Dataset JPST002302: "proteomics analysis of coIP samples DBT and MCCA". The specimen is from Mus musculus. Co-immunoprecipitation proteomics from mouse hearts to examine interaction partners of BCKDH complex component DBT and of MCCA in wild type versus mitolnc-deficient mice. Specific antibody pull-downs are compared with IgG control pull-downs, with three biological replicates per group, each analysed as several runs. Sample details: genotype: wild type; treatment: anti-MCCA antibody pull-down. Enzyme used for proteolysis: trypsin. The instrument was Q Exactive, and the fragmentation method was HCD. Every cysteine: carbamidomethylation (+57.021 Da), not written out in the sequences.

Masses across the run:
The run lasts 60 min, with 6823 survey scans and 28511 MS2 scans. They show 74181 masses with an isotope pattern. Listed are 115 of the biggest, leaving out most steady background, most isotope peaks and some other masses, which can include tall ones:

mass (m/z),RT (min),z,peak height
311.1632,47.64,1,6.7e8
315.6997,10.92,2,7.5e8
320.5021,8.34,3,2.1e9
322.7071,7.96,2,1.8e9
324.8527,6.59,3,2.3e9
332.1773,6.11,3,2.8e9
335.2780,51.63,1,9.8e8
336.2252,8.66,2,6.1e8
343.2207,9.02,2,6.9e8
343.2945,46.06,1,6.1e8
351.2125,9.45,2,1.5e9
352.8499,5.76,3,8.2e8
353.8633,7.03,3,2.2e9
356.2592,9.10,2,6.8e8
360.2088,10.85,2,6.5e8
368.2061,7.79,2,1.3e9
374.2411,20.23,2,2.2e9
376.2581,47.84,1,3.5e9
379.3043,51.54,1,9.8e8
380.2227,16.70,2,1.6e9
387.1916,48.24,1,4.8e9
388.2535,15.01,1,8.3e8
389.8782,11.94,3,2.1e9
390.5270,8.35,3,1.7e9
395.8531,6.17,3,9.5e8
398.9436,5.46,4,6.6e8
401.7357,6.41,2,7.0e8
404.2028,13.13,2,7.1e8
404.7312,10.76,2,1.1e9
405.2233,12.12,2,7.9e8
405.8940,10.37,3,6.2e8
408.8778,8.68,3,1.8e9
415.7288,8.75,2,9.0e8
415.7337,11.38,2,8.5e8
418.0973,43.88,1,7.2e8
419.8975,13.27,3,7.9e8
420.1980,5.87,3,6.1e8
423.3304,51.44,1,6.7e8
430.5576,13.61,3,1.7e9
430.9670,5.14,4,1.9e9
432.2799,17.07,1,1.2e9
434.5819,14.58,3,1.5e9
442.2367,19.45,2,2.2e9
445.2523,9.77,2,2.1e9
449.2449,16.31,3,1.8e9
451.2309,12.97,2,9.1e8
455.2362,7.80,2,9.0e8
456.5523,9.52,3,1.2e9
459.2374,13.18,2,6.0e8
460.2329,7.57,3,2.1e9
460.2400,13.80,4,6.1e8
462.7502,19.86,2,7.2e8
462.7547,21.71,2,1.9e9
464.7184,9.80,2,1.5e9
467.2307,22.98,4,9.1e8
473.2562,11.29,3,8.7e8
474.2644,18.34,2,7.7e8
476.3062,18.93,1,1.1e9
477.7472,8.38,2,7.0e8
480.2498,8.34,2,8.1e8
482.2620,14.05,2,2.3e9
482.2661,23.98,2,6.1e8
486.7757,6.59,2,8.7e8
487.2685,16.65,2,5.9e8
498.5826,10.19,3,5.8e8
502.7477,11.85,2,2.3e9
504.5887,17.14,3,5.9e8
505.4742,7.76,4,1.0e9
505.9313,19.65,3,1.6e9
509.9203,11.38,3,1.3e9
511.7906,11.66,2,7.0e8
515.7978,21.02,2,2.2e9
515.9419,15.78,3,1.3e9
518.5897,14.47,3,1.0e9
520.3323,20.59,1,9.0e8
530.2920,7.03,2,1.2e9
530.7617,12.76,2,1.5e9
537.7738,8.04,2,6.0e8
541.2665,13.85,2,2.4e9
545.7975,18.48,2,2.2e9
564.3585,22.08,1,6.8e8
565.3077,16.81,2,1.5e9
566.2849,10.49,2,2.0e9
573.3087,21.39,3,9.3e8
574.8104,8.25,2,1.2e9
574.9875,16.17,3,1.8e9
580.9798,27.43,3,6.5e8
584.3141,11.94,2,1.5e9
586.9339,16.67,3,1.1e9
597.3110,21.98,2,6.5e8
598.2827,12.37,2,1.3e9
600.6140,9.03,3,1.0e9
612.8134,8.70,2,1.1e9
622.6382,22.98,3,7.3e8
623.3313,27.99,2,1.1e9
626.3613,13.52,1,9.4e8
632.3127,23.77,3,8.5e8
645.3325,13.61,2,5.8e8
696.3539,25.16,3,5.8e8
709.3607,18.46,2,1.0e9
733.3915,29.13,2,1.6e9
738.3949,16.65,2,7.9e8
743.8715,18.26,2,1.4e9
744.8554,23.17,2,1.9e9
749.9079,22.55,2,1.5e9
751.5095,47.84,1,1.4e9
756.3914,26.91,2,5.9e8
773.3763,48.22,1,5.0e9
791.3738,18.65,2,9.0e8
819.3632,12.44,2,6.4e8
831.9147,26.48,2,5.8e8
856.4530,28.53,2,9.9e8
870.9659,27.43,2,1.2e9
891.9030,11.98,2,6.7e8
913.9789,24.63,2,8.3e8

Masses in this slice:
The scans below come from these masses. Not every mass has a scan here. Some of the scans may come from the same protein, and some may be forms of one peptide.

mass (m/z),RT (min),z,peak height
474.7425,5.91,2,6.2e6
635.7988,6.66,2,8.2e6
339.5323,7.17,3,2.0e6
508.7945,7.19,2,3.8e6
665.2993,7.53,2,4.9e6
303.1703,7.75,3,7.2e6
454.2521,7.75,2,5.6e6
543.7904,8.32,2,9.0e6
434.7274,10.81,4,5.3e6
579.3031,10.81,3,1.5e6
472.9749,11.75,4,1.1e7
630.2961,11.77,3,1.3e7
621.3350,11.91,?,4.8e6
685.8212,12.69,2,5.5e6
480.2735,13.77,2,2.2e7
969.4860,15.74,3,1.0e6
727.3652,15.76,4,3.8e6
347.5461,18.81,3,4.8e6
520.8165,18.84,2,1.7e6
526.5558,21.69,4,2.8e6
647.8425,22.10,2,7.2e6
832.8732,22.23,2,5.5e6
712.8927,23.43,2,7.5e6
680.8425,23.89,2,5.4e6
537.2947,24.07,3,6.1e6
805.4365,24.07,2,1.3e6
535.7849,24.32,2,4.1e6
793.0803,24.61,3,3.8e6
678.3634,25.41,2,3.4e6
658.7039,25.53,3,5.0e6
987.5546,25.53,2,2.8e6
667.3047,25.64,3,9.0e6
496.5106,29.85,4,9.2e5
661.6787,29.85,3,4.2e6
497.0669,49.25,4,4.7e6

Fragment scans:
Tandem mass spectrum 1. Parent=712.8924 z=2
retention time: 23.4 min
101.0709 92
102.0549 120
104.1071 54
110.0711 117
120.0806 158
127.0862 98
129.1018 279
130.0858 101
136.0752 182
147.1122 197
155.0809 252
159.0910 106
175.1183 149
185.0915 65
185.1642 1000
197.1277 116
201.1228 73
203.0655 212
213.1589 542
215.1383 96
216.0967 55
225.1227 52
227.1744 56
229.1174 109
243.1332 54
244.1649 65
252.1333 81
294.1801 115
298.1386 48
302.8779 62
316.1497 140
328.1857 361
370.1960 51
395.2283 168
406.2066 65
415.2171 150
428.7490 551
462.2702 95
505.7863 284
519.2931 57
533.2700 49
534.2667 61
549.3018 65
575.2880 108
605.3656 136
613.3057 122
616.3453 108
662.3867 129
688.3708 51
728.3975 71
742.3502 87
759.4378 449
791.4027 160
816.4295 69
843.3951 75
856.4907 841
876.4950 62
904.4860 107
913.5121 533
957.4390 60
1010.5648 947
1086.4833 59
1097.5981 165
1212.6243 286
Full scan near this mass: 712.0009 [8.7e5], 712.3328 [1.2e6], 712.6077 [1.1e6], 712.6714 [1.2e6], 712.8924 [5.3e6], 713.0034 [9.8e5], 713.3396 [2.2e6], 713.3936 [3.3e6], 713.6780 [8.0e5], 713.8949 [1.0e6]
Call: VLDSPGPPGPITFK (99%)
From: Titin (Ttn, A2ASS6)
Matched peaks: 147.1122 (y_1), 294.1801 (y_2), 395.2283 (y_3), 605.3656 (y_5), 662.3867 (y_6), 759.4378 (y_7), 856.4907 (y_8), 428.7490 (y_8²⁺), 913.5121 (y_9), 1010.5648 (y_10), 505.7863 (y_10²⁺), 1097.5981 (y_11), 549.3018 (y_11²⁺), 1212.6243 (y_12), 213.1589 (b_2), 328.1857 (b_3), 415.2171 (b_4), 129.1018 (y_1-H2O), 130.0858 (y_1-NH3), 185.1642 (a_2), 127.0862 (internal-PG-CO), 155.0809 (internal-PG), 185.0915 (internal-SP), 197.1277 (internal-IT-H2O), 201.1228 (internal-LD-CO), 203.0655 (internal-DS), 215.1383 (internal-IT), 229.1174 (internal-LD), 252.1333 (internal-PGP), 298.1386 (internal-LDS-H2O), 316.1497 (internal-LDS), 406.2066 (internal-PGPPG), 462.2702 (internal-PPGPI), 120.0806 (imm(F))

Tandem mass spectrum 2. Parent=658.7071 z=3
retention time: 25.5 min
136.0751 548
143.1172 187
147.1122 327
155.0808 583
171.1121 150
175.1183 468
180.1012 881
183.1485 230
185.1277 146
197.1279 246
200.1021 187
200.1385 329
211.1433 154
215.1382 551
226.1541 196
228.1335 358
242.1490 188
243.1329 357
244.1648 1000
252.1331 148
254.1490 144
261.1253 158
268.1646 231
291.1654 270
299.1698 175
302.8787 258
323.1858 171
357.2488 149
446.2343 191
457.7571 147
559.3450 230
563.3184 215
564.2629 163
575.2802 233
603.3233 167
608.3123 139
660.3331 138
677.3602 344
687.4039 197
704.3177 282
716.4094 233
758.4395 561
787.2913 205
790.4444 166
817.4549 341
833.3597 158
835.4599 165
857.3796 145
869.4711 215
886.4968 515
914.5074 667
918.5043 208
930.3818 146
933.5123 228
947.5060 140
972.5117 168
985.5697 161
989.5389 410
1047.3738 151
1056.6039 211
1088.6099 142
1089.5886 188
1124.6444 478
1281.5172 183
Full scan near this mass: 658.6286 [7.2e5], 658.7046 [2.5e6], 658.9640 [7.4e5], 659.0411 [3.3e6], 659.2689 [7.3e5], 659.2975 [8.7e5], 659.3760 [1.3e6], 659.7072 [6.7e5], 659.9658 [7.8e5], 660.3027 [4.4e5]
Call: GPPPTLNLQAVQAQTTLPK (99%)
From: Titin (Ttn, A2ASS6)
Matched peaks: 147.1122 (y_1), 244.1648 (y_2), 357.2488 (y_3), 559.3450 (y_5), 687.4039 (y_6), 758.4395 (y_7), 886.4968 (y_8), 985.5697 (y_9), 1056.6039 (y_10), 155.0808 (b_2), 252.1331 (b_3), 563.3184 (b_6), 677.3602 (b_7), 790.4444 (b_8), 918.5043 (b_9), 989.5389 (b_10), 1088.6099 (b_11), 226.1541 (y_2-H2O), 869.4711 (y_8-NH3), 660.3331 (b_7-NH3), 972.5117 (b_10-NH3), 299.1698 (internal-QAV)

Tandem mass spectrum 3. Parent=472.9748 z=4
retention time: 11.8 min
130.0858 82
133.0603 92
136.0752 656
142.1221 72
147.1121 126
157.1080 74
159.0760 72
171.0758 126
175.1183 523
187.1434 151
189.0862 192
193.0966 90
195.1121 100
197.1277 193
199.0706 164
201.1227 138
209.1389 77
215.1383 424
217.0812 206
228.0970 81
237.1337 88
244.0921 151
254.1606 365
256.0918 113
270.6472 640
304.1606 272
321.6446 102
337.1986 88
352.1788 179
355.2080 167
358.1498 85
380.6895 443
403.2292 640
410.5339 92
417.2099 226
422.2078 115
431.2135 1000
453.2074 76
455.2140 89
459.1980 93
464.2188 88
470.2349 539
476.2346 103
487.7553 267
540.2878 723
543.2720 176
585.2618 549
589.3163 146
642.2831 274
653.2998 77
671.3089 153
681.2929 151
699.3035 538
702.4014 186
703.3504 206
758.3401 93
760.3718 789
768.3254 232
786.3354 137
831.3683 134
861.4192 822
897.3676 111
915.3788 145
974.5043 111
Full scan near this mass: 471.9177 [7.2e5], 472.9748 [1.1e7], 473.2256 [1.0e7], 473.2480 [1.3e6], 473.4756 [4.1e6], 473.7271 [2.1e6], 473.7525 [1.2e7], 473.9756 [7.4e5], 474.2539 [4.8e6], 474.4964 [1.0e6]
Call: RPTDDGGSEITGYHVER (99%)
From: Titin (Ttn, A2ASS6)
Matched peaks: 175.1183 (y_1), 304.1606 (y_2), 403.2292 (y_3), 540.2878 (y_4), 270.6472 (y_4²⁺), 703.3504 (y_5), 352.1788 (y_5²⁺), 760.3718 (y_6), 380.6895 (y_6²⁺), 861.4192 (y_7), 431.2135 (y_7²⁺), 974.5043 (y_8), 487.7553 (y_8²⁺), 254.1606 (b_2), 355.2080 (b_3), 470.2349 (b_4), 585.2618 (b_5), 642.2831 (b_6), 321.6446 (b_6²⁺), 699.3035 (b_7), 786.3354 (b_8), 915.3788 (b_9), 157.1080 (y_1-H2O), 422.2078 (y_7-H2O²⁺), 543.2720 (y_9-H2O²⁺), 237.1337 (b_2-NH3), 337.1986 (b_3-H2O), 453.2074 (b_4-NH3), 681.2929 (b_7-H2O), 768.3254 (b_8-H2O), 897.3676 (b_9-H2O), 671.3089 (a_7), 758.3401 (a_8), 159.0760 (internal-TG), 187.1434 (internal-IT-CO), 189.0862 (internal-TD-CO), 197.1277 (internal-IT-H2O), 199.0706 (internal-TD-H2O), 215.1383 (internal-IT), 217.0812 (internal-TD), 358.1498 (internal-GYH), 459.1980 (internal-TGYH), 136.0752 (imm(Y))

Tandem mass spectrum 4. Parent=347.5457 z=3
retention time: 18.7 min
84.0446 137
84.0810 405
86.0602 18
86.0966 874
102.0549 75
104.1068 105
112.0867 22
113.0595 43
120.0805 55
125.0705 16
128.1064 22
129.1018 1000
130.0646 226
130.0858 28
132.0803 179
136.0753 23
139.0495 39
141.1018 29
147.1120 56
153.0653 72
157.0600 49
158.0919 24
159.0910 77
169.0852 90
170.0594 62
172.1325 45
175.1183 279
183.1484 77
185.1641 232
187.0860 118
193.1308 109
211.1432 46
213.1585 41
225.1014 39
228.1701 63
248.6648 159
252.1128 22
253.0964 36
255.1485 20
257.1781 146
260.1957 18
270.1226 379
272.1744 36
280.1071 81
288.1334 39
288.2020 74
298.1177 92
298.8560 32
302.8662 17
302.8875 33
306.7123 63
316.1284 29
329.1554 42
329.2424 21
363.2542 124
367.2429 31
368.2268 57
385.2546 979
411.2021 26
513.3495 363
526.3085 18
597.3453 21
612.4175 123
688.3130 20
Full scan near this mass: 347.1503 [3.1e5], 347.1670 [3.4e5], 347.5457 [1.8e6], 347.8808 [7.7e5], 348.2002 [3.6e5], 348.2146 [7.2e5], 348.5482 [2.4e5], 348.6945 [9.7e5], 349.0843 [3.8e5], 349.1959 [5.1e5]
Call: EWLVKPIR (99%)
From: Titin (Ttn, A2ASS6)
Matched peaks: 175.1183 (y_1), 288.2020 (y_2), 385.2546 (y_3), 193.1308 (y_3²⁺), 513.3495 (y_4), 257.1781 (y_4²⁺), 612.4175 (y_5), 306.7123 (y_5²⁺), 363.2542 (y_6²⁺), 316.1284 (b_2), 158.0919 (y_1-NH3), 367.2429 (y_3-H2O), 368.2268 (y_3-NH3), 248.6648 (y_4-NH3²⁺), 298.1177 (b_2-H2O), 411.2021 (b_3-H2O), 102.0549 (a_1), 288.1334 (a_2), 183.1484 (internal-PI-CO), 185.1641 (internal-LV-CO), 211.1432 (internal-PI), 213.1585 (internal-LV), 228.1701 (internal-VK), 84.0446 (imm(E-H2O)), 84.0810 (imm(K-NH3)), 86.0966 (imm(L/I)), 112.0867 (imm(R-NH3)), 159.0910 (imm(W))

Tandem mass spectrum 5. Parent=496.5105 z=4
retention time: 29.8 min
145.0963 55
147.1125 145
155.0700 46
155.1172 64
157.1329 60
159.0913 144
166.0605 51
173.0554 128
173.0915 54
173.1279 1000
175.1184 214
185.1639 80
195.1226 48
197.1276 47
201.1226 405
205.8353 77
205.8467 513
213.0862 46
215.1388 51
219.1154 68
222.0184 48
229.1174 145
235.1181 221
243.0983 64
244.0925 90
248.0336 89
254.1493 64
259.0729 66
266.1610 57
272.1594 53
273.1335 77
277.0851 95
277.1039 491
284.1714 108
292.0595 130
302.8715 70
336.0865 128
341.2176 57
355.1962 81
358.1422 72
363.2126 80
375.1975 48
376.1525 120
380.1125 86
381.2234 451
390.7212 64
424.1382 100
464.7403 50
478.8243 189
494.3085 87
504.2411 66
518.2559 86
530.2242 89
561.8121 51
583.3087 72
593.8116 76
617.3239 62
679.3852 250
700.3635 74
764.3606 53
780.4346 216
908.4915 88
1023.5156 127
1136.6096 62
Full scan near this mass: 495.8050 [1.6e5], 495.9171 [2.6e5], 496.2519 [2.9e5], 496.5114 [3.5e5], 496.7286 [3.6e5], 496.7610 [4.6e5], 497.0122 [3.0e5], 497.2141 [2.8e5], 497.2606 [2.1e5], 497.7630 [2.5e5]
Call: SIATVEM(+15.99)VIDGATGQLPHK (99%)
From: Titin (Ttn, A2ASS6)
Matched peaks: 147.1125 (y_1), 284.1714 (y_2), 381.2234 (y_3), 494.3085 (y_4), 679.3852 (y_6), 780.4346 (y_7), 390.7212 (y_7²⁺), 908.4915 (y_9), 1023.5156 (y_10), 1136.6096 (y_11), 201.1226 (b_2), 272.1594 (b_3), 266.1610 (y_2-H2O), 363.2126 (y_3-H2O), 254.1493 (b_3-H2O), 355.1962 (b_4-H2O), 583.3087 (b_6-H2O), 173.1279 (a_2), 145.0963 (internal-AT-CO), 173.0554 (internal-DG), 173.0915 (internal-AT), 229.1174 (internal-VE), 235.1181 (internal-PH), 244.0925 (internal-DGA), 259.0729 (internal-EM(+15.99)-H2O), 277.0851 (internal-EM(+15.99)), 358.1422 (internal-VEM(+15.99)-H2O), 376.1525 (internal-VEM(+15.99))

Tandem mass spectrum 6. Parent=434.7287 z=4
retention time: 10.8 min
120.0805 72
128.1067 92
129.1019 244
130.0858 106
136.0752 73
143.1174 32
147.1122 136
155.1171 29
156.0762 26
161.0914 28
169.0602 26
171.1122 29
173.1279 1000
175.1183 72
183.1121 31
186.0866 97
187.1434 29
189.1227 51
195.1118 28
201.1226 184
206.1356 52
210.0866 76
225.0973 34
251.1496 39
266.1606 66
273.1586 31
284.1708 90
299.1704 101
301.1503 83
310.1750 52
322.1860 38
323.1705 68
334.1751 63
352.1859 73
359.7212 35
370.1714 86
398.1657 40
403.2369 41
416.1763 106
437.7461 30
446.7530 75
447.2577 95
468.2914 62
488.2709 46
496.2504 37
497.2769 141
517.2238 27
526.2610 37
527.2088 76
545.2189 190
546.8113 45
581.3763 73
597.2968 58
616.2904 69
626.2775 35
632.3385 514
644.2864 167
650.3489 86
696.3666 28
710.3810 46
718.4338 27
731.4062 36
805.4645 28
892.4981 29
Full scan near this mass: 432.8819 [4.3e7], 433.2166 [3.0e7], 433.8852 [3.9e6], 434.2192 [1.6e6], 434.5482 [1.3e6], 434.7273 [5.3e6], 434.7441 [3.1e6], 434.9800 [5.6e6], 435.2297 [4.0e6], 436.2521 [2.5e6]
Call: KGDDEVVTSSHLAIHK (99%)
From: Titin (Ttn, A2ASS6)
Matched peaks: 147.1122 (y_1), 284.1708 (y_2), 468.2914 (y_4), 581.3763 (y_5), 718.4338 (y_6), 359.7212 (y_6²⁺), 805.4645 (y_7), 403.2369 (y_7²⁺), 892.4981 (y_8), 446.7530 (y_8²⁺), 497.2769 (y_9²⁺), 546.8113 (y_10²⁺), 301.1503 (b_3), 416.1763 (b_4), 545.2189 (b_5), 644.2864 (b_6), 129.1019 (y_1-H2O), 130.0858 (y_1-NH3), 266.1606 (y_2-H2O), 437.7461 (y_8-H2O²⁺), 488.2709 (y_9-H2O²⁺), 398.1657 (b_4-H2O), 527.2088 (b_5-H2O), 626.2775 (b_6-H2O), 273.1586 (a_3), 517.2238 (a_5), 616.2904 (a_6), 322.1860 (internal-HLA)

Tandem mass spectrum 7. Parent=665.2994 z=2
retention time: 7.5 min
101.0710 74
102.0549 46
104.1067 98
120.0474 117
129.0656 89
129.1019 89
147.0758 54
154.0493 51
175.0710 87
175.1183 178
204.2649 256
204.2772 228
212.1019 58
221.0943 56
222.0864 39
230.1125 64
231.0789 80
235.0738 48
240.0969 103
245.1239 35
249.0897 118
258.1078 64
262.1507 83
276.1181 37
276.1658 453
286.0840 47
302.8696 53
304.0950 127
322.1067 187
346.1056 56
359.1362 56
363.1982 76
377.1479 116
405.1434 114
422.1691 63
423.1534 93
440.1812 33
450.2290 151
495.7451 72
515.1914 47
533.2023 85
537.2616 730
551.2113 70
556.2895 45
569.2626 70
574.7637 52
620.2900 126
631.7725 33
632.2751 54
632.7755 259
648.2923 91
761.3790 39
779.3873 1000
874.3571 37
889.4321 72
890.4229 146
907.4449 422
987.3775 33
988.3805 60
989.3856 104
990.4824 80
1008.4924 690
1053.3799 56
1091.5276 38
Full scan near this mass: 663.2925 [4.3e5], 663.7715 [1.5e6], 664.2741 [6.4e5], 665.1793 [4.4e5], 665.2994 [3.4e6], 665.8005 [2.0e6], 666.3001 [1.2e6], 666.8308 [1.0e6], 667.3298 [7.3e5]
Call: SSM(+15.99)TQLESSTSR (99%)
From: Titin (Ttn, A2ASS6)
Matched peaks: 175.1183 (y_1), 262.1507 (y_2), 363.1982 (y_3), 450.2290 (y_4), 537.2616 (y_5), 779.3873 (y_7), 907.4449 (y_8), 1008.4924 (y_9), 175.0710 (b_2), 322.1067 (b_3), 423.1534 (b_4), 551.2113 (b_5), 245.1239 (y_2-NH3), 648.2923 (y_6-H2O), 761.3790 (y_7-H2O), 889.4321 (y_8-H2O), 890.4229 (y_8-NH3), 990.4824 (y_9-H2O), 495.7451 (y_9-H2O²⁺), 1091.5276 (y_10-CH4SO), 569.2626 (y_10-H2O²⁺), 258.1078 (b_3-CH4SO), 304.0950 (b_3-H2O), 405.1434 (b_4-H2O), 533.2023 (b_5-H2O), 147.0758 (a_2), 212.1019 (internal-TQ-H2O), 221.0943 (internal-M(+15.99)T-CO), 230.1125 (internal-TQ), 231.0789 (internal-M(+15.99)T-H2O), 235.0738 (internal-SM(+15.99)), 249.0897 (internal-M(+15.99)T), 276.1181 (internal-SST), 359.1362 (internal-M(+15.99)TQ-H2O), 377.1479 (internal-M(+15.99)TQ), 101.0710 (imm(Q)), 102.0549 (imm(E))

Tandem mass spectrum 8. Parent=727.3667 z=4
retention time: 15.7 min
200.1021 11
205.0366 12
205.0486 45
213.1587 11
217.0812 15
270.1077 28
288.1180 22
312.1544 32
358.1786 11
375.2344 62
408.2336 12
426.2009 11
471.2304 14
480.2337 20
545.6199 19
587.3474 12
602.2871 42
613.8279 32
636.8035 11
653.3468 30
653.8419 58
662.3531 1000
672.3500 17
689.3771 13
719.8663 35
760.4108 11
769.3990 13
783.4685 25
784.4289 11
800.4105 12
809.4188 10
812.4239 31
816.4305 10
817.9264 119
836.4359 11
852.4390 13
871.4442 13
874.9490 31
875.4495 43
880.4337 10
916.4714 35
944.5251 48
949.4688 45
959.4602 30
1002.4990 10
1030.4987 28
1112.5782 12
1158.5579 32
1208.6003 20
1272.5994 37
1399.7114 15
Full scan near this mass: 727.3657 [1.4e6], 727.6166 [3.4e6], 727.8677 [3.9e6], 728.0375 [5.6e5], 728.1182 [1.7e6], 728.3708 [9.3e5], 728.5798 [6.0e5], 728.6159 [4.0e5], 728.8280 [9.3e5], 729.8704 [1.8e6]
Call: ASEASRPIM(+15.99)AQNPVDPPGRPEVTDVTR (99%)
From: Titin (Ttn, A2ASS6)
Matched peaks: 375.2344 (y_3), 916.4714 (y_8), 613.8279 (y_11²⁺), 662.3531 (y_12²⁺), 719.8663 (y_13²⁺), 769.3990 (y_14²⁺), 817.9264 (y_15²⁺), 545.6199 (y_15³⁺), 874.9490 (y_16²⁺), 288.1180 (b_3), 602.2871 (b_6), 812.4239 (b_8), 959.4602 (b_9), 480.2337 (b_9²⁺), 1030.4987 (b_10), 1158.5579 (b_11), 1272.5994 (b_12), 636.8035 (b_12²⁺), 653.3468 (y_12-H2O²⁺), 653.8419 (y_12-NH3²⁺), 809.4188 (y_15-NH3²⁺), 270.1077 (b_3-H2O), 471.2304 (b_9-H2O²⁺), 1208.6003 (b_12-CH4SO), 784.4289 (a_8), 1002.4990 (a_10), 200.1021 (internal-AQ), 217.0812 (internal-SE), 312.1544 (internal-PVD), 358.1786 (internal-PIM(+15.99)), 408.2336 (internal-PPGR), 426.2009 (internal-NPVD), 875.4495 (y_16²⁺+i)

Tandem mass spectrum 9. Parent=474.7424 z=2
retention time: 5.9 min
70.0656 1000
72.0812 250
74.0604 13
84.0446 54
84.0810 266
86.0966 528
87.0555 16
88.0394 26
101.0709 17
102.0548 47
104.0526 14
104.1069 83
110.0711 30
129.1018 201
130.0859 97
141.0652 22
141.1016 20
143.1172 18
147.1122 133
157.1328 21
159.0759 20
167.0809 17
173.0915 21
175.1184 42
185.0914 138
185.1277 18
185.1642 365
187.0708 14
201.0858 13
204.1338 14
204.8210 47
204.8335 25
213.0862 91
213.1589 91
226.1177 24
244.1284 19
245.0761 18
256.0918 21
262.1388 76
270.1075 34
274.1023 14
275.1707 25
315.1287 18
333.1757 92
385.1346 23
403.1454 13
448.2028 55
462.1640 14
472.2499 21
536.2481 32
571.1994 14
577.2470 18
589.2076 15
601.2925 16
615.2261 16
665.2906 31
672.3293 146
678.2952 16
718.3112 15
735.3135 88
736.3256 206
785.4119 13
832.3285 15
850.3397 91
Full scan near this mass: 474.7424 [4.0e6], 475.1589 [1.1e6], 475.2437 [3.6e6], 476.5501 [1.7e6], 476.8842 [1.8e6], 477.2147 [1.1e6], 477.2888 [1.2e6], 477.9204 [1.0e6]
Call: VIAENM(+15.99)AGK (99%)
From: Titin (Ttn, A2ASS6)
Matched peaks: 147.1122 (y_1), 204.1338 (y_2), 275.1707 (y_3), 536.2481 (y_5), 665.2906 (y_6), 736.3256 (y_7), 213.1589 (b_2), 129.1018 (y_1-H2O), 130.0859 (y_1-NH3), 472.2499 (y_5-CH4SO), 601.2925 (y_6-CH4SO), 672.3293 (y_7-CH4SO), 718.3112 (y_7-H2O), 785.4119 (y_8-CH4SO), 185.1642 (a_2), 315.1287 (internal-AEN), 462.1640 (internal-AENM(+15.99)), 72.0812 (imm(V)), 84.0446 (imm(E-H2O)), 84.0810 (imm(K-NH3)), 86.0966 (imm(L/I)), 87.0555 (imm(N)), 102.0548 (imm(E)), 104.0526 (imm(M))

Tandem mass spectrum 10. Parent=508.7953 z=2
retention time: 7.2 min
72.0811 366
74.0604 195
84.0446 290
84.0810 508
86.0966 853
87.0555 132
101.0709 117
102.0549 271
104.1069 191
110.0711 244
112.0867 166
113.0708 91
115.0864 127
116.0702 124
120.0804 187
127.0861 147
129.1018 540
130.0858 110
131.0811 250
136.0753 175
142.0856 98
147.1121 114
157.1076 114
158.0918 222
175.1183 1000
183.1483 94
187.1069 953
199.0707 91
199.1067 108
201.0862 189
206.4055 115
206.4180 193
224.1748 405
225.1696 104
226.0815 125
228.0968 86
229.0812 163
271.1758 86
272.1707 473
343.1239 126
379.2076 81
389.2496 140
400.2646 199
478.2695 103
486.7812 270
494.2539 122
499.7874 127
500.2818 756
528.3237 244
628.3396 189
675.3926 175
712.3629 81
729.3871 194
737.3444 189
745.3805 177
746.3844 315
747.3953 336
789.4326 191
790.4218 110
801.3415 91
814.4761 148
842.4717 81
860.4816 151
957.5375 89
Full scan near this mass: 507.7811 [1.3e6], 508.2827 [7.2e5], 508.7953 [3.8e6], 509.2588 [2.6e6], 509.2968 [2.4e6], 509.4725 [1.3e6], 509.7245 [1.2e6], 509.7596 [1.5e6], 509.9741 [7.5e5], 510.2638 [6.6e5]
Call: RITQETIR (99%)
From: Titin (Ttn, A2ASS6)
Matched peaks: 175.1183 (y_1), 389.2496 (y_3), 747.3953 (y_6), 860.4816 (y_7), 628.3396 (b_5), 729.3871 (b_6), 842.4717 (b_7), 157.1076 (y_1-H2O), 158.0918 (y_1-NH3), 271.1758 (y_2-NH3), 712.3629 (b_6-NH3), 814.4761 (a_7), 499.7874 (prec-H2O²⁺), 500.2818 (prec-NH3²⁺), 74.0604 (imm(T)), 84.0446 (imm(E-H2O)), 86.0966 (imm(L/I)), 101.0709 (imm(Q)), 102.0549 (imm(E)), 112.0867 (imm(R-NH3))

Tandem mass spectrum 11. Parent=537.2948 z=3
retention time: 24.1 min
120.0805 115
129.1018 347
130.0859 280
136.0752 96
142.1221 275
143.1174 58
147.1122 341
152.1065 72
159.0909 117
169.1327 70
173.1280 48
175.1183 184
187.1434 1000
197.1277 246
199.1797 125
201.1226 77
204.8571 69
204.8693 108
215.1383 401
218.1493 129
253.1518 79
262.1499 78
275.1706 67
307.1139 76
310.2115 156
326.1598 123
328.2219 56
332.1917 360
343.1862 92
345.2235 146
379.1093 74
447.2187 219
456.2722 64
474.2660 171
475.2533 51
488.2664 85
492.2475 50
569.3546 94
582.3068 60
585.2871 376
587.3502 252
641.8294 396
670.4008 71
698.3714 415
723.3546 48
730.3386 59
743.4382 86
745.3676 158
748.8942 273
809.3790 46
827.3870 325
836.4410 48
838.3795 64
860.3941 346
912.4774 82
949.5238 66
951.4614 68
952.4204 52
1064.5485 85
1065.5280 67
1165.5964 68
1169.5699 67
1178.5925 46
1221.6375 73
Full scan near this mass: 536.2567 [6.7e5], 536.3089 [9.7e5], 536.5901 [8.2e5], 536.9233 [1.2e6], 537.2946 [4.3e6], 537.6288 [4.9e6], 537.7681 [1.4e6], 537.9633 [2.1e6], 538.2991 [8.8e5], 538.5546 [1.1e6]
Call: ITLLWRPPADDGGAK (99%)
From: Titin (Ttn, A2ASS6)
Matched peaks: 147.1122 (y_1), 218.1493 (y_2), 275.1706 (y_3), 332.1917 (y_4), 447.2187 (y_5), 730.3386 (y_8), 827.3870 (y_9), 492.2475 (y_10²⁺), 1169.5699 (y_11), 585.2871 (y_11²⁺), 641.8294 (y_12²⁺), 698.3714 (y_13²⁺), 748.8942 (y_14²⁺), 215.1383 (b_2), 328.2219 (b_3), 129.1018 (y_1-H2O), 130.0859 (y_1-NH3), 201.1226 (y_2-NH3), 809.3790 (y_9-H2O), 197.1277 (b_2-H2O), 310.2115 (b_3-H2O), 187.1434 (a_2), 343.1862 (internal-WR), 456.2722 (internal-LWR), 569.3546 (internal-LLWR), 159.0909 (imm(W))

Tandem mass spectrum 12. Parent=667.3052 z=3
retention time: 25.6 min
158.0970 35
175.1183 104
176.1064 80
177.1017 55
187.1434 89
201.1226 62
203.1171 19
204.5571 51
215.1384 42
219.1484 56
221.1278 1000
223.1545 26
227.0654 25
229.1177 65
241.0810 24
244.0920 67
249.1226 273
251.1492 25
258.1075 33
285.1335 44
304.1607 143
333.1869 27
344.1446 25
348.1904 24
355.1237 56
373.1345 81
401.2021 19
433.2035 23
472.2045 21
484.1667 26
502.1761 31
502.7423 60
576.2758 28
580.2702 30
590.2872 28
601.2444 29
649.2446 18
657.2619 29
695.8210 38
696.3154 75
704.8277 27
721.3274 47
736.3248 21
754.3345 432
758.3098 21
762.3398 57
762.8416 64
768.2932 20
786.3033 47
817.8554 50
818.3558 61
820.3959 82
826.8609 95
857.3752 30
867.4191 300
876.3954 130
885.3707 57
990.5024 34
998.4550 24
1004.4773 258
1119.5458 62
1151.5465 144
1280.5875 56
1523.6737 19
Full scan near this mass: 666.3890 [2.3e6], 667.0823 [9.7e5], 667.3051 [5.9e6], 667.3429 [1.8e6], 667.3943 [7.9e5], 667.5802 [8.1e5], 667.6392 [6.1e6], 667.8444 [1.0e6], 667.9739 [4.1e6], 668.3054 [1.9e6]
Call: TFVEDQEFHISSFEER (99%)
From: Titin (Ttn, A2ASS6)
Matched peaks: 175.1183 (y_1), 304.1607 (y_2), 433.2035 (y_3), 580.2702 (y_4), 754.3345 (y_6), 867.4191 (y_7), 1004.4773 (y_8), 502.7423 (y_8²⁺), 1151.5465 (y_9), 576.2758 (y_9²⁺), 1280.5875 (y_10), 704.8277 (y_11²⁺), 1523.6737 (y_12), 762.3398 (y_12²⁺), 826.8609 (y_13²⁺), 876.3954 (y_14²⁺), 249.1226 (b_2), 348.1904 (b_3), 736.3248 (y_6-H2O), 695.8210 (y_11-H2O²⁺), 696.3154 (y_11-NH3²⁺), 817.8554 (y_13-H2O²⁺), 221.1278 (a_2), 201.1226 (internal-IS), 223.1545 (internal-HI-CO), 229.1177 (internal-VE), 244.0920 (internal-DQ), 251.1492 (internal-HI), 258.1075 (internal-QE), 285.1335 (internal-FH), 344.1446 (internal-VED), 355.1237 (internal-EDQ-H2O), 373.1345 (internal-EDQ), 472.2045 (internal-VEDQ), 502.1761 (internal-EDQE), 762.8416 (y_12²⁺+i), 818.3558 (y_13-H2O²⁺+i)

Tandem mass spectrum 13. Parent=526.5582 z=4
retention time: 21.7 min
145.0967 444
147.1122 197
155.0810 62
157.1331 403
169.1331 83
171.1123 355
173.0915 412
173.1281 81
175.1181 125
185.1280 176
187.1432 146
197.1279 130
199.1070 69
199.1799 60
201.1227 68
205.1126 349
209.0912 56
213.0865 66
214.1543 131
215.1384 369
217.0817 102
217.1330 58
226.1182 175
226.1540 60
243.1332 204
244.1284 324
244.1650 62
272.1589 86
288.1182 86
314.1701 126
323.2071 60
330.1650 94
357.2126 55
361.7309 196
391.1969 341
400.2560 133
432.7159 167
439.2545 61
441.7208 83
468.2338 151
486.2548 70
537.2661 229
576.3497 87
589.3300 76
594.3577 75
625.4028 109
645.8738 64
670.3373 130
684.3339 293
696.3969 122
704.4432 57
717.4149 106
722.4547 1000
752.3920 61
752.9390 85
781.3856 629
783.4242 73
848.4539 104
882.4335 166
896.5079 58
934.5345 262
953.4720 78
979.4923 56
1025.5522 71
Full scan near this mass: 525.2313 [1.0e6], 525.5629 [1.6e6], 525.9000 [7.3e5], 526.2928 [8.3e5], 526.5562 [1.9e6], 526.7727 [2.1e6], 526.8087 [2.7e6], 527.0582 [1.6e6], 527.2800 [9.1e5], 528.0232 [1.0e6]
Call: TAAIEIITLDKPDPPKGPVK (98%)
From: Titin (Ttn, A2ASS6)
Matched peaks: 147.1122 (y_1), 400.2560 (y_4), 625.4028 (y_6), 722.4547 (y_7), 361.7309 (y_7²⁺), 934.5345 (y_9), 589.3300 (y_11²⁺), 645.8738 (y_12²⁺), 696.3969 (y_13²⁺), 752.9390 (y_14²⁺), 173.0915 (b_2), 244.1284 (b_3), 357.2126 (b_4), 486.2548 (b_5), 155.0810 (b_2-H2O), 226.1182 (b_3-H2O), 145.0967 (a_2), 314.1701 (internal-AIE), 323.2071 (internal-PPK), 330.1650 (internal-TLD), 576.3497 (internal-PPKGPV)
Probably mixed in: VATPFGGFEK/2 at m/z 526.77, with 171.1123 (b_2), 272.1589 (b_3), 537.2661 (y_5), 684.3339 (y_6), 781.3856 (y_7), 882.4335 (y_8), 953.4720 (y_9)

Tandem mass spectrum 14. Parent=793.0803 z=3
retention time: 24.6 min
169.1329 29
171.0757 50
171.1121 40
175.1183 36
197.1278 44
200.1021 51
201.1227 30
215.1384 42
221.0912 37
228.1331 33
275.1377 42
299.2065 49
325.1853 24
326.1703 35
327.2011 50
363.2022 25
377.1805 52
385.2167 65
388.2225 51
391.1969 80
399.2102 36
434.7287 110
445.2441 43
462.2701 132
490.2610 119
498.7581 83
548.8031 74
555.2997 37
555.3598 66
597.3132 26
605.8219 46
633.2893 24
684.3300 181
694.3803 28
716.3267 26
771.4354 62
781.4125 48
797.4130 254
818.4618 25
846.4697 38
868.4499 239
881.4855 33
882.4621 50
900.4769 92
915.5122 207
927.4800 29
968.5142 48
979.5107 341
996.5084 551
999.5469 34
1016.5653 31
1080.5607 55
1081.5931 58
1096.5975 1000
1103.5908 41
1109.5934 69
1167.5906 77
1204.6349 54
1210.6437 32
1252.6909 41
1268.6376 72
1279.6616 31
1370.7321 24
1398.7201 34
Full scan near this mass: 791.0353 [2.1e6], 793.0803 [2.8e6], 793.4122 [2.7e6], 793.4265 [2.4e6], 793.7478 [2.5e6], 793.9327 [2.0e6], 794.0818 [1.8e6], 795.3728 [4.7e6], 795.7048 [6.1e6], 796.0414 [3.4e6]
Call: DIRPSDIAQITSTPTSSM(+15.99)LTVK (99%)
From: Titin (Ttn, A2ASS6)
Matched peaks: 694.3803 (y_6), 781.4125 (y_7), 882.4621 (y_8), 979.5107 (y_9), 490.2610 (y_9²⁺), 1080.5607 (y_10), 1167.5906 (y_11), 1268.6376 (y_12), 385.2167 (b_3), 684.3300 (b_6), 797.4130 (b_7), 399.2102 (b_7²⁺), 868.4499 (b_8), 434.7287 (b_8²⁺), 996.5084 (b_9), 498.7581 (b_9²⁺), 1109.5934 (b_10), 555.2997 (b_10²⁺), 1210.6437 (b_11), 605.8219 (b_11²⁺), 1398.7201 (b_13), 818.4618 (y_8-CH4SO), 915.5122 (y_9-CH4SO), 1016.5653 (y_10-CH4SO), 1103.5908 (y_11-CH4SO), 1204.6349 (y_12-CH4SO), 597.3132 (b_11-NH3²⁺), 1279.6616 (b_12-H2O), 201.1227 (a_2), 968.5142 (a_9), 1081.5931 (a_10), 1370.7321 (a_13), 197.1278 (internal-IT-H2O), 200.1021 (internal-AQ), 215.1384 (internal-IT), 633.2893 (internal-PTSSM(+15.99)L)

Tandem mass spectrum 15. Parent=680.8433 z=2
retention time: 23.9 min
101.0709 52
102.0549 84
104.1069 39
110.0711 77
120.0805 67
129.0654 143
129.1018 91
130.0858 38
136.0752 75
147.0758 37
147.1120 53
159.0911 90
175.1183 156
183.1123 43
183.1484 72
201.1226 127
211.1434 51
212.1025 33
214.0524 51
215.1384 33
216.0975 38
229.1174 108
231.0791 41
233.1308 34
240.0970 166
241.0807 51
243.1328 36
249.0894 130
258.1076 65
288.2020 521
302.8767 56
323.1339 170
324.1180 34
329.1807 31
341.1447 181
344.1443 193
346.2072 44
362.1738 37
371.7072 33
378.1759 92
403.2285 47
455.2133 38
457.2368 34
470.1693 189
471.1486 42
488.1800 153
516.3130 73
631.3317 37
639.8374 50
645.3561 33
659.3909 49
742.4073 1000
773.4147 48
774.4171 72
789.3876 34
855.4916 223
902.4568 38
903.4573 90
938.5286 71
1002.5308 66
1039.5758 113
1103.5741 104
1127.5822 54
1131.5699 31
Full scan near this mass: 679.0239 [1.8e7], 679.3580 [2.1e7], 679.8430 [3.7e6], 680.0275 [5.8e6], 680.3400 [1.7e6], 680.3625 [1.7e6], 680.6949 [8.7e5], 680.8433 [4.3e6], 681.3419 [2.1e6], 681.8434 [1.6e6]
Call: EQTM(+15.99)LPELDLR (99%)
From: Titin (Ttn, A2ASS6)
Matched peaks: 175.1183 (y_1), 288.2020 (y_2), 403.2285 (y_3), 516.3130 (y_4), 645.3561 (y_5), 742.4073 (y_6), 371.7072 (y_6²⁺), 855.4916 (y_7), 1002.5308 (y_8), 1103.5741 (y_9), 258.1076 (b_2), 938.5286 (y_8-CH4SO), 1039.5758 (y_9-CH4SO), 240.0970 (b_2-H2O), 241.0807 (b_2-NH3), 341.1447 (b_3-H2O), 488.1800 (b_4-H2O), 102.0549 (a_1), 183.1484 (internal-LP-CO), 201.1226 (internal-LD-CO), 211.1434 (internal-LP), 215.1384 (internal-EL-CO), 229.1174 (internal-LD), 231.0791 (internal-TM(+15.99)-H2O), 243.1328 (internal-EL), 249.0894 (internal-TM(+15.99)), 362.1738 (internal-TM(+15.99)L), 455.2133 (internal-PELD), 101.0709 (imm(Q))

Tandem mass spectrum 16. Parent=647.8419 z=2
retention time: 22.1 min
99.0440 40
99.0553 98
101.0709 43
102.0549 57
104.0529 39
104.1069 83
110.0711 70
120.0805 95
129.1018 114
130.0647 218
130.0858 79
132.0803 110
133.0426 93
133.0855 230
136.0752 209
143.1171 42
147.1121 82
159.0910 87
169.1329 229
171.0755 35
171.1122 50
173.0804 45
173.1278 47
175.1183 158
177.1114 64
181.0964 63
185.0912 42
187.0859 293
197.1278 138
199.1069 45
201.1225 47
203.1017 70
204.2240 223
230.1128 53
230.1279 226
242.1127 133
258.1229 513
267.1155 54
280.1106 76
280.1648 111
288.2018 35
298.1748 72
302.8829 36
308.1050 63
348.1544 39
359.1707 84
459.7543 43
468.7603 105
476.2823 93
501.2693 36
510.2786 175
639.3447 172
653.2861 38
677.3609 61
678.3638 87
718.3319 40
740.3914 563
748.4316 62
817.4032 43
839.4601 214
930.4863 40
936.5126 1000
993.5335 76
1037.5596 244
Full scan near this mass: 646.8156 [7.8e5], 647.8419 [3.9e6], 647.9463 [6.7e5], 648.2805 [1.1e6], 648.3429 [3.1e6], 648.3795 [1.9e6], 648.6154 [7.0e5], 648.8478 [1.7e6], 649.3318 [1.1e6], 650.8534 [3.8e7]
Call: AWTPVTYTVTR (99%)
From: Titin (Ttn, A2ASS6)
Matched peaks: 175.1183 (y_1), 476.2823 (y_4), 639.3447 (y_5), 740.3914 (y_6), 839.4601 (y_7), 936.5126 (y_8), 468.7603 (y_8²⁺), 1037.5596 (y_9), 258.1229 (b_2), 359.1707 (b_3), 459.7543 (y_8-H2O²⁺), 510.2786 (y_9-H2O²⁺), 230.1279 (a_2), 169.1329 (internal-PV-CO), 171.1122 (internal-TP-CO), 173.1278 (internal-VT-CO), 181.0964 (internal-TP-H2O), 197.1278 (internal-PV), 199.1069 (internal-TP), 201.1225 (internal-VT), 280.1648 (internal-TPV-H2O), 298.1748 (internal-TPV), 136.0752 (imm(Y)), 159.0910 (imm(W))

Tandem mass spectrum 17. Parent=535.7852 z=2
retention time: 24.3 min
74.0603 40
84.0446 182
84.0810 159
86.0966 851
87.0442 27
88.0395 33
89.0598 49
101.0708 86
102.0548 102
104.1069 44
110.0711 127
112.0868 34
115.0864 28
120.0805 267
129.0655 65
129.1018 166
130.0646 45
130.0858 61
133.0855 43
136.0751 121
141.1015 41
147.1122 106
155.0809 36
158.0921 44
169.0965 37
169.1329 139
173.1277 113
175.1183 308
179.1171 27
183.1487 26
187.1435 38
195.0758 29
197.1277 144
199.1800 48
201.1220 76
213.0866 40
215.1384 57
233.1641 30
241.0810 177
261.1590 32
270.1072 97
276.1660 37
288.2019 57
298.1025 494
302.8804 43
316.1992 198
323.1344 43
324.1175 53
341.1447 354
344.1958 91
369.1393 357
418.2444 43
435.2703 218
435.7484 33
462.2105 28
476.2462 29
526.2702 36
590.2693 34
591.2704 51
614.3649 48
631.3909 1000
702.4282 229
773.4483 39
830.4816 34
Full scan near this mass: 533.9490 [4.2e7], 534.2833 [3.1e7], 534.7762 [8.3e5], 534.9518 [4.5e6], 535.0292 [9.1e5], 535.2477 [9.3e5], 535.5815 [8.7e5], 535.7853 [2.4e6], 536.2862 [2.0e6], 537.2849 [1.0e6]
Call: (-17.03)-QEGAAPVFIR (99%)
From: Titin (Ttn, A2ASS6)
Matched peaks: 175.1183 (y_1), 288.2019 (y_2), 435.2703 (y_3), 631.3909 (y_5), 316.1992 (y_5²⁺), 702.4282 (y_6), 830.4816 (y_8), 241.0810 (b_2), 298.1025 (b_3), 369.1393 (b_4), 158.0921 (y_1-NH3), 418.2444 (y_3-NH3), 614.3649 (y_5-NH3), 84.0446 (a_1), 213.0866 (a_2), 270.1072 (a_3), 341.1447 (a_4), 129.0655 (internal-GA), 141.1015 (internal-AP-CO), 169.0965 (internal-AP), 169.1329 (internal-PV-CO), 197.1277 (internal-PV), 233.1641 (internal-FI-CO), 261.1590 (internal-FI), 344.1958 (internal-PVF), 86.0966 (imm(L/I)), 101.0708 (imm(Q)), 102.0548 (imm(E)), 112.0868 (imm(R-NH3)), 120.0805 (imm(F))

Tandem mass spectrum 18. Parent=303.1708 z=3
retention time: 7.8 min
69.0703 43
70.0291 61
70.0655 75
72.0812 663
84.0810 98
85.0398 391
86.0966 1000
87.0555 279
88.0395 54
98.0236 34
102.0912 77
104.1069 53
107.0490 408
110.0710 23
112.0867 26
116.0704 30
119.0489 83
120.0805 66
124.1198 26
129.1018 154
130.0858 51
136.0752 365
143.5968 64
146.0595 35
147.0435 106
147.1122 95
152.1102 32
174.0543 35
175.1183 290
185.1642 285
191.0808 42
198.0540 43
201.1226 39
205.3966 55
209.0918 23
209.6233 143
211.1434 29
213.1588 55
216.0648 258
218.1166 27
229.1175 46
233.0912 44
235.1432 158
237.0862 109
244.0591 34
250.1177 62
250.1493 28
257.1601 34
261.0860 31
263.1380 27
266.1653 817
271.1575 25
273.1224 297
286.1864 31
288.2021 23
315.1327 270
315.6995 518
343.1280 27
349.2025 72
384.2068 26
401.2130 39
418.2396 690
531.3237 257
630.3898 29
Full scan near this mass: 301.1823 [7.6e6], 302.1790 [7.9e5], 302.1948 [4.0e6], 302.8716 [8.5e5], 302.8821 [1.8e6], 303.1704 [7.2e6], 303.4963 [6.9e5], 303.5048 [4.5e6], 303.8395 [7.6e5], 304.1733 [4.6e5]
Call: NYVIDKR (99%)
From: Titin (Ttn, A2ASS6)
Matched peaks: 175.1183 (y_1), 152.1102 (y_2²⁺), 418.2396 (y_3), 209.6233 (y_3²⁺), 531.3237 (y_4), 266.1653 (y_4²⁺), 630.3898 (y_5), 315.6995 (y_5²⁺), 286.1864 (y_2-NH3), 143.5968 (y_2-NH3²⁺), 401.2130 (y_3-NH3), 257.1601 (y_4-H2O²⁺), 261.0860 (b_2-NH3), 87.0555 (a_1), 250.1177 (a_2), 185.1642 (internal-VI-CO), 201.1226 (internal-ID-CO), 213.1588 (internal-VI), 229.1175 (internal-ID), 235.1432 (internal-YV-CO), 263.1380 (internal-YV), 72.0812 (imm(V)), 84.0810 (imm(K-NH3)), 86.0966 (imm(L/I)), 88.0395 (imm(D)), 112.0867 (imm(R-NH3)), 136.0752 (imm(Y))

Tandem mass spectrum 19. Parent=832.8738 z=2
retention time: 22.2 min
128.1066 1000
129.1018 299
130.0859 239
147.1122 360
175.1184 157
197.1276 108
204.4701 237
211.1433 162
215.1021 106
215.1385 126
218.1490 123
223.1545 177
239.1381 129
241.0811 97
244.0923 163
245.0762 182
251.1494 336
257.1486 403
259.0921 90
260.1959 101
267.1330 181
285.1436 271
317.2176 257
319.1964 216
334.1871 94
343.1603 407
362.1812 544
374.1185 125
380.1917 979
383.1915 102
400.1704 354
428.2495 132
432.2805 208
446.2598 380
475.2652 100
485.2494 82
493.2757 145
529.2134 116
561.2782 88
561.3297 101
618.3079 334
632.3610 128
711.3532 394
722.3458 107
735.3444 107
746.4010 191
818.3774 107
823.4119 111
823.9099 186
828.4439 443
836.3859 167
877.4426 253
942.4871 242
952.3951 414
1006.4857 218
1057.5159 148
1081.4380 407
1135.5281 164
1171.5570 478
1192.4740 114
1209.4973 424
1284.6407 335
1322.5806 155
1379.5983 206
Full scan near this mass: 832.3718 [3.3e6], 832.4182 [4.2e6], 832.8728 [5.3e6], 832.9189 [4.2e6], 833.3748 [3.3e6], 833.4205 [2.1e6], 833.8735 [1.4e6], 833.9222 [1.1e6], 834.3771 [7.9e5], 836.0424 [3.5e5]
Call: VDQLQEGCSYYFR (99%)
From: Titin (Ttn, A2ASS6)
Matched peaks: 175.1184 (y_1), 485.2494 (y_3), 735.3444 (y_5), 952.3951 (y_7), 1081.4380 (y_8), 1209.4973 (y_9), 1322.5806 (y_10), 215.1021 (b_2), 343.1603 (b_3), 1192.4740 (y_9-NH3)

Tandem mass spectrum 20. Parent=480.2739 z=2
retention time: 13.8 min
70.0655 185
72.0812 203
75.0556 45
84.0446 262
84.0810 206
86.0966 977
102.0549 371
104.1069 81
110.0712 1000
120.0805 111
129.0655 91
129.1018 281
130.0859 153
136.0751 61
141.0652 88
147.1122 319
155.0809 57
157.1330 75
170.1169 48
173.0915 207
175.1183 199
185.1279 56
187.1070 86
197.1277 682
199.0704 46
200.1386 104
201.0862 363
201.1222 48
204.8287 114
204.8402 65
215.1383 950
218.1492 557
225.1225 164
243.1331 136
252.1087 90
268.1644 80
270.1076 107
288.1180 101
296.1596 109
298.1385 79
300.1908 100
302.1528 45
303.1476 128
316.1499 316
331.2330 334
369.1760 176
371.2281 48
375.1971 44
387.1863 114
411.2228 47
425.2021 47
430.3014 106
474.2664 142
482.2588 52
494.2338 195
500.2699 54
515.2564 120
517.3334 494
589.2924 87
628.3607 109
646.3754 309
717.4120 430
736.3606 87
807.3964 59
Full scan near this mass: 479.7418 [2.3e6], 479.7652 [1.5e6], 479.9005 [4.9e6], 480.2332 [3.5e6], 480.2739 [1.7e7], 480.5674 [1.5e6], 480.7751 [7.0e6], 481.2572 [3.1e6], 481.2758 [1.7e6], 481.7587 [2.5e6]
Call: ELAESVIAK (99%)
From: Titin (Ttn, A2ASS6)
Matched peaks: 147.1122 (y_1), 218.1492 (y_2), 331.2330 (y_3), 430.3014 (y_4), 517.3334 (y_5), 646.3754 (y_6), 717.4120 (y_7), 243.1331 (b_2), 129.1018 (y_1-H2O), 130.0859 (y_1-NH3), 200.1386 (y_2-H2O), 201.1222 (y_2-NH3), 628.3607 (y_6-H2O), 225.1225 (b_2-H2O), 296.1596 (b_3-H2O), 425.2021 (b_4-H2O), 102.0549 (a_1), 215.1383 (a_2), 157.1330 (internal-LA-CO), 173.0915 (internal-AE-CO), 185.1279 (internal-LA), 187.1070 (internal-SV), 201.0862 (internal-AE), 270.1076 (internal-AES-H2O), 288.1180 (internal-AES), 298.1385 (internal-ESV-H2O), 300.1908 (internal-SVI), 316.1499 (internal-ESV), 371.2281 (internal-SVIA), 387.1863 (internal-AESV), 72.0812 (imm(V)), 84.0446 (imm(E-H2O)), 84.0810 (imm(K-NH3)), 86.0966 (imm(L/I))
Probably mixed in: HNLEHAFDVAER/3 at m/z 479.90, with 175.1183 (y_1), 252.1087 (b_2), 375.1971 (y_3), 474.2664 (y_4), 494.2338 (b_4), 589.2924 (y_5), 736.3606 (y_6), 807.3964 (y_7)

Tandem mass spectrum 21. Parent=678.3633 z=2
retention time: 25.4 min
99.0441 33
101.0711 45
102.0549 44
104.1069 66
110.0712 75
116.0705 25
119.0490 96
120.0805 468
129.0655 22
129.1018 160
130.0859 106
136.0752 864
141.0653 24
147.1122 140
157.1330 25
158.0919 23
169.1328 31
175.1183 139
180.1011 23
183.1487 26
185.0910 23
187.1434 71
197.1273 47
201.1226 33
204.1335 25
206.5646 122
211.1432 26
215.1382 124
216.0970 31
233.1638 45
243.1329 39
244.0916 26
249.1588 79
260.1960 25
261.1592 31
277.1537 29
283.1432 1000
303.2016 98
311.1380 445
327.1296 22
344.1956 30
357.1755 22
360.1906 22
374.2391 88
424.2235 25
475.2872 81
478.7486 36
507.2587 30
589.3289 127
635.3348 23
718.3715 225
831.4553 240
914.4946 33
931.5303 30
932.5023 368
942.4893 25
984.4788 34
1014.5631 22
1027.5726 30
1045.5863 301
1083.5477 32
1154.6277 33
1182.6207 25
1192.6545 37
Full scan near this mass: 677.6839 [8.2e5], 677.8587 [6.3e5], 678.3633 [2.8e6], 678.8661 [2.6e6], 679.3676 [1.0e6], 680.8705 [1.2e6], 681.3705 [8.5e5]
Call: YFLTLENTAGVK (99%)
From: Titin (Ttn, A2ASS6)
Matched peaks: 147.1122 (y_1), 303.2016 (y_3), 374.2391 (y_4), 475.2872 (y_5), 589.3289 (y_6), 718.3715 (y_7), 831.4553 (y_8), 932.5023 (y_9), 1045.5863 (y_10), 1192.6545 (y_11), 311.1380 (b_2), 424.2235 (b_3), 129.1018 (y_1-H2O), 130.0859 (y_1-NH3), 914.4946 (y_9-H2O), 1027.5726 (y_10-H2O), 507.2587 (b_4-H2O), 283.1432 (a_2), 101.0711 (internal-AG-CO), 129.0655 (internal-AG), 187.1434 (internal-LT-CO), 197.1273 (internal-LT-H2O), 215.1382 (internal-LT), 216.0970 (internal-NT), 233.1638 (internal-FL-CO), 243.1329 (internal-LE), 244.0916 (internal-EN), 261.1592 (internal-FL), 357.1755 (internal-LEN), 102.0549 (imm(E)), 120.0805 (imm(F)), 136.0752 (imm(Y))

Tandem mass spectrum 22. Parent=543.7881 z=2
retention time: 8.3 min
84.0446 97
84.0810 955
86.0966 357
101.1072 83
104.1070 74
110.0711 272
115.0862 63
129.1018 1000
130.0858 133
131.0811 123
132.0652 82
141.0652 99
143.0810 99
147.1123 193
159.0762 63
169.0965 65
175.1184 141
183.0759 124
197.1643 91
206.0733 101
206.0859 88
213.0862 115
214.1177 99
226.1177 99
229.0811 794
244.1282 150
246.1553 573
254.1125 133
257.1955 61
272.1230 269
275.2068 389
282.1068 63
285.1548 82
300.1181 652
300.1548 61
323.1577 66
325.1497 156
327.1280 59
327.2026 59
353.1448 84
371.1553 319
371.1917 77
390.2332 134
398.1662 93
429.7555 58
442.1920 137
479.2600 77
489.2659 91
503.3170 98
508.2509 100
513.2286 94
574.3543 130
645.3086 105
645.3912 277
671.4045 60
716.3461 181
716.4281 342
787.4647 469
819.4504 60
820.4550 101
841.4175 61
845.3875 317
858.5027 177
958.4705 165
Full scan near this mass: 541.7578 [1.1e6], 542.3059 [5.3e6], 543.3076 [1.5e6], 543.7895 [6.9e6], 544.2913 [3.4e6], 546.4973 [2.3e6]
Call: KIEAHFDAR (99%)
From: Titin (Ttn, A2ASS6)
Matched peaks: 175.1184 (y_1), 246.1553 (y_2), 508.2509 (y_4), 645.3086 (y_5), 323.1577 (y_5²⁺), 716.3461 (y_6), 845.3875 (y_7), 958.4705 (y_8), 841.4175 (b_7), 101.1072 (a_1), 84.0446 (imm(E-H2O)), 84.0810 (imm(K-NH3)), 86.0966 (imm(L/I)), 110.0711 (imm(H))

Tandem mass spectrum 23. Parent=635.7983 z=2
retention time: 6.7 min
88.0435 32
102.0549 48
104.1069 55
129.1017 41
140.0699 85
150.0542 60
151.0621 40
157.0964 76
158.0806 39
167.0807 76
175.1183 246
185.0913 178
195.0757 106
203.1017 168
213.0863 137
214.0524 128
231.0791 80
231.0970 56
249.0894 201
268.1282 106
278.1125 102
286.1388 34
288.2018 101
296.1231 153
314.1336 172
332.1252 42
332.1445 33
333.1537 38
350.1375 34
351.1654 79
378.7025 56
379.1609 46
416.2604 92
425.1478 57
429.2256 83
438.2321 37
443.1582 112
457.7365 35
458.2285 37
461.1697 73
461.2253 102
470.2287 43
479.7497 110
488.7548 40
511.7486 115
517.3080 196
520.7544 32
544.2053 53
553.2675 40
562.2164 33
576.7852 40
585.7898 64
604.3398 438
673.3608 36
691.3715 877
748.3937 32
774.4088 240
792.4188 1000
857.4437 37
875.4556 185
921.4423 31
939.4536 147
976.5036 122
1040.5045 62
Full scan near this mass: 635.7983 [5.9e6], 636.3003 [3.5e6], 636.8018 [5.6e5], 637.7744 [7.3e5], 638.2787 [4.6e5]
Call: ETTM(+15.99)TSSTQIR (99%)
From: Titin (Ttn, A2ASS6)
Matched peaks: 175.1183 (y_1), 288.2018 (y_2), 416.2604 (y_3), 517.3080 (y_4), 604.3398 (y_5), 691.3715 (y_6), 792.4188 (y_7), 939.4536 (y_8), 470.2287 (y_8²⁺), 1040.5045 (y_9), 520.7544 (y_9²⁺), 231.0970 (b_2), 332.1445 (b_3), 673.3608 (y_6-H2O), 774.4088 (y_7-H2O), 875.4556 (y_8-CH4SO), 921.4423 (y_8-H2O), 438.2321 (y_8-CH4SO²⁺), 461.2253 (y_8-H2O²⁺), 976.5036 (y_9-CH4SO), 488.7548 (y_9-CH4SO²⁺), 511.7486 (y_9-H2O²⁺), 213.0863 (b_2-H2O), 314.1336 (b_3-H2O), 461.1697 (b_4-H2O), 562.2164 (b_5-H2O), 102.0549 (a_1), 203.1017 (a_2), 231.0791 (internal-TM(+15.99)-H2O), 249.0894 (internal-TM(+15.99)), 332.1252 (internal-TTM(+15.99)-H2O), 350.1375 (internal-TTM(+15.99))

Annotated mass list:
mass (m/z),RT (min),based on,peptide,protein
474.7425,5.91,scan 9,VIAENM(+15.99)AGK,Ttn
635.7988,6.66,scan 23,ETTM(+15.99)TSSTQIR,Ttn
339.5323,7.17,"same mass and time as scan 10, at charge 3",RITQETIR,Ttn
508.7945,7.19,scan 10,RITQETIR,Ttn
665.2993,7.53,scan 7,SSM(+15.99)TQLESSTSR,Ttn
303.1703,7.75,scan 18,NYVIDKR,Ttn
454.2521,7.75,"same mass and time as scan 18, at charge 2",NYVIDKR,Ttn
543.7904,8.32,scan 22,KIEAHFDAR,Ttn
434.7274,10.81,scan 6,KGDDEVVTSSHLAIHK,Ttn
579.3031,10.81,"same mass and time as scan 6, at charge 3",KGDDEVVTSSHLAIHK,Ttn
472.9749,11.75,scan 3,RPTDDGGSEITGYHVER,Ttn
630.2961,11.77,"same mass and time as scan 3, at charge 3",RPTDDGGSEITGYHVER,Ttn
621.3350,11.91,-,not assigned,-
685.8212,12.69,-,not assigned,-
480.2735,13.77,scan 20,ELAESVIAK,Ttn
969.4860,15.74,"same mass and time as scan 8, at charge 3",ASEASRPIM(+15.99)AQNPVDPPGRPEVTDVTR,Ttn
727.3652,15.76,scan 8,ASEASRPIM(+15.99)AQNPVDPPGRPEVTDVTR,Ttn
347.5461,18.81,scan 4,EWLVKPIR,Ttn
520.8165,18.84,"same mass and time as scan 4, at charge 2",EWLVKPIR,Ttn
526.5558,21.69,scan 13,TAAIEIITLDKPDPPKGPVK,Ttn
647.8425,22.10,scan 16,AWTPVTYTVTR,Ttn
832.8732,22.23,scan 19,VDQLQEGCSYYFR,Ttn
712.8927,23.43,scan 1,VLDSPGPPGPITFK,Ttn
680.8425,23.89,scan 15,EQTM(+15.99)LPELDLR,Ttn
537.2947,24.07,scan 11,ITLLWRPPADDGGAK,Ttn
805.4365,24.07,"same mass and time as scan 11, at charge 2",ITLLWRPPADDGGAK,Ttn
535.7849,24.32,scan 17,(-17.03)-QEGAAPVFIR,Ttn
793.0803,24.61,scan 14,DIRPSDIAQITSTPTSSM(+15.99)LTVK,Ttn
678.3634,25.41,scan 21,YFLTLENTAGVK,Ttn
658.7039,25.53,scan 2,GPPPTLNLQAVQAQTTLPK,Ttn
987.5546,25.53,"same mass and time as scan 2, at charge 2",GPPPTLNLQAVQAQTTLPK,Ttn
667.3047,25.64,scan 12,TFVEDQEFHISSFEER,Ttn
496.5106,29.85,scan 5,SIATVEM(+15.99)VIDGATGQLPHK,Ttn
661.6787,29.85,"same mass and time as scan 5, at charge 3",SIATVEM(+15.99)VIDGATGQLPHK,Ttn
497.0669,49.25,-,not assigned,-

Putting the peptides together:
- Scans 1, 2, 3, 4, 5, 6, 7, 8, 9, 10, 11, 12, 13, 14, 15, 16, 17, 18, 19, 20, 21, 22 and 23: 23 peptides of Titin (Ttn, A2ASS6). These scans cover residues 224-251, 360-370, 550-557, 1240-1255, 3504-3513, 3829-3847, 13095-13102, 18451-18461, 19681-19689, 20723-20738, 22208-22229, 22383-22399, 22847-22857, 23122-23130, 23801-23813, 25101-25120, 25938-25944, 28772-28786, 30234-30247, 30507-30518, 30715-30741 and 35096-35107 of its 35213 residues.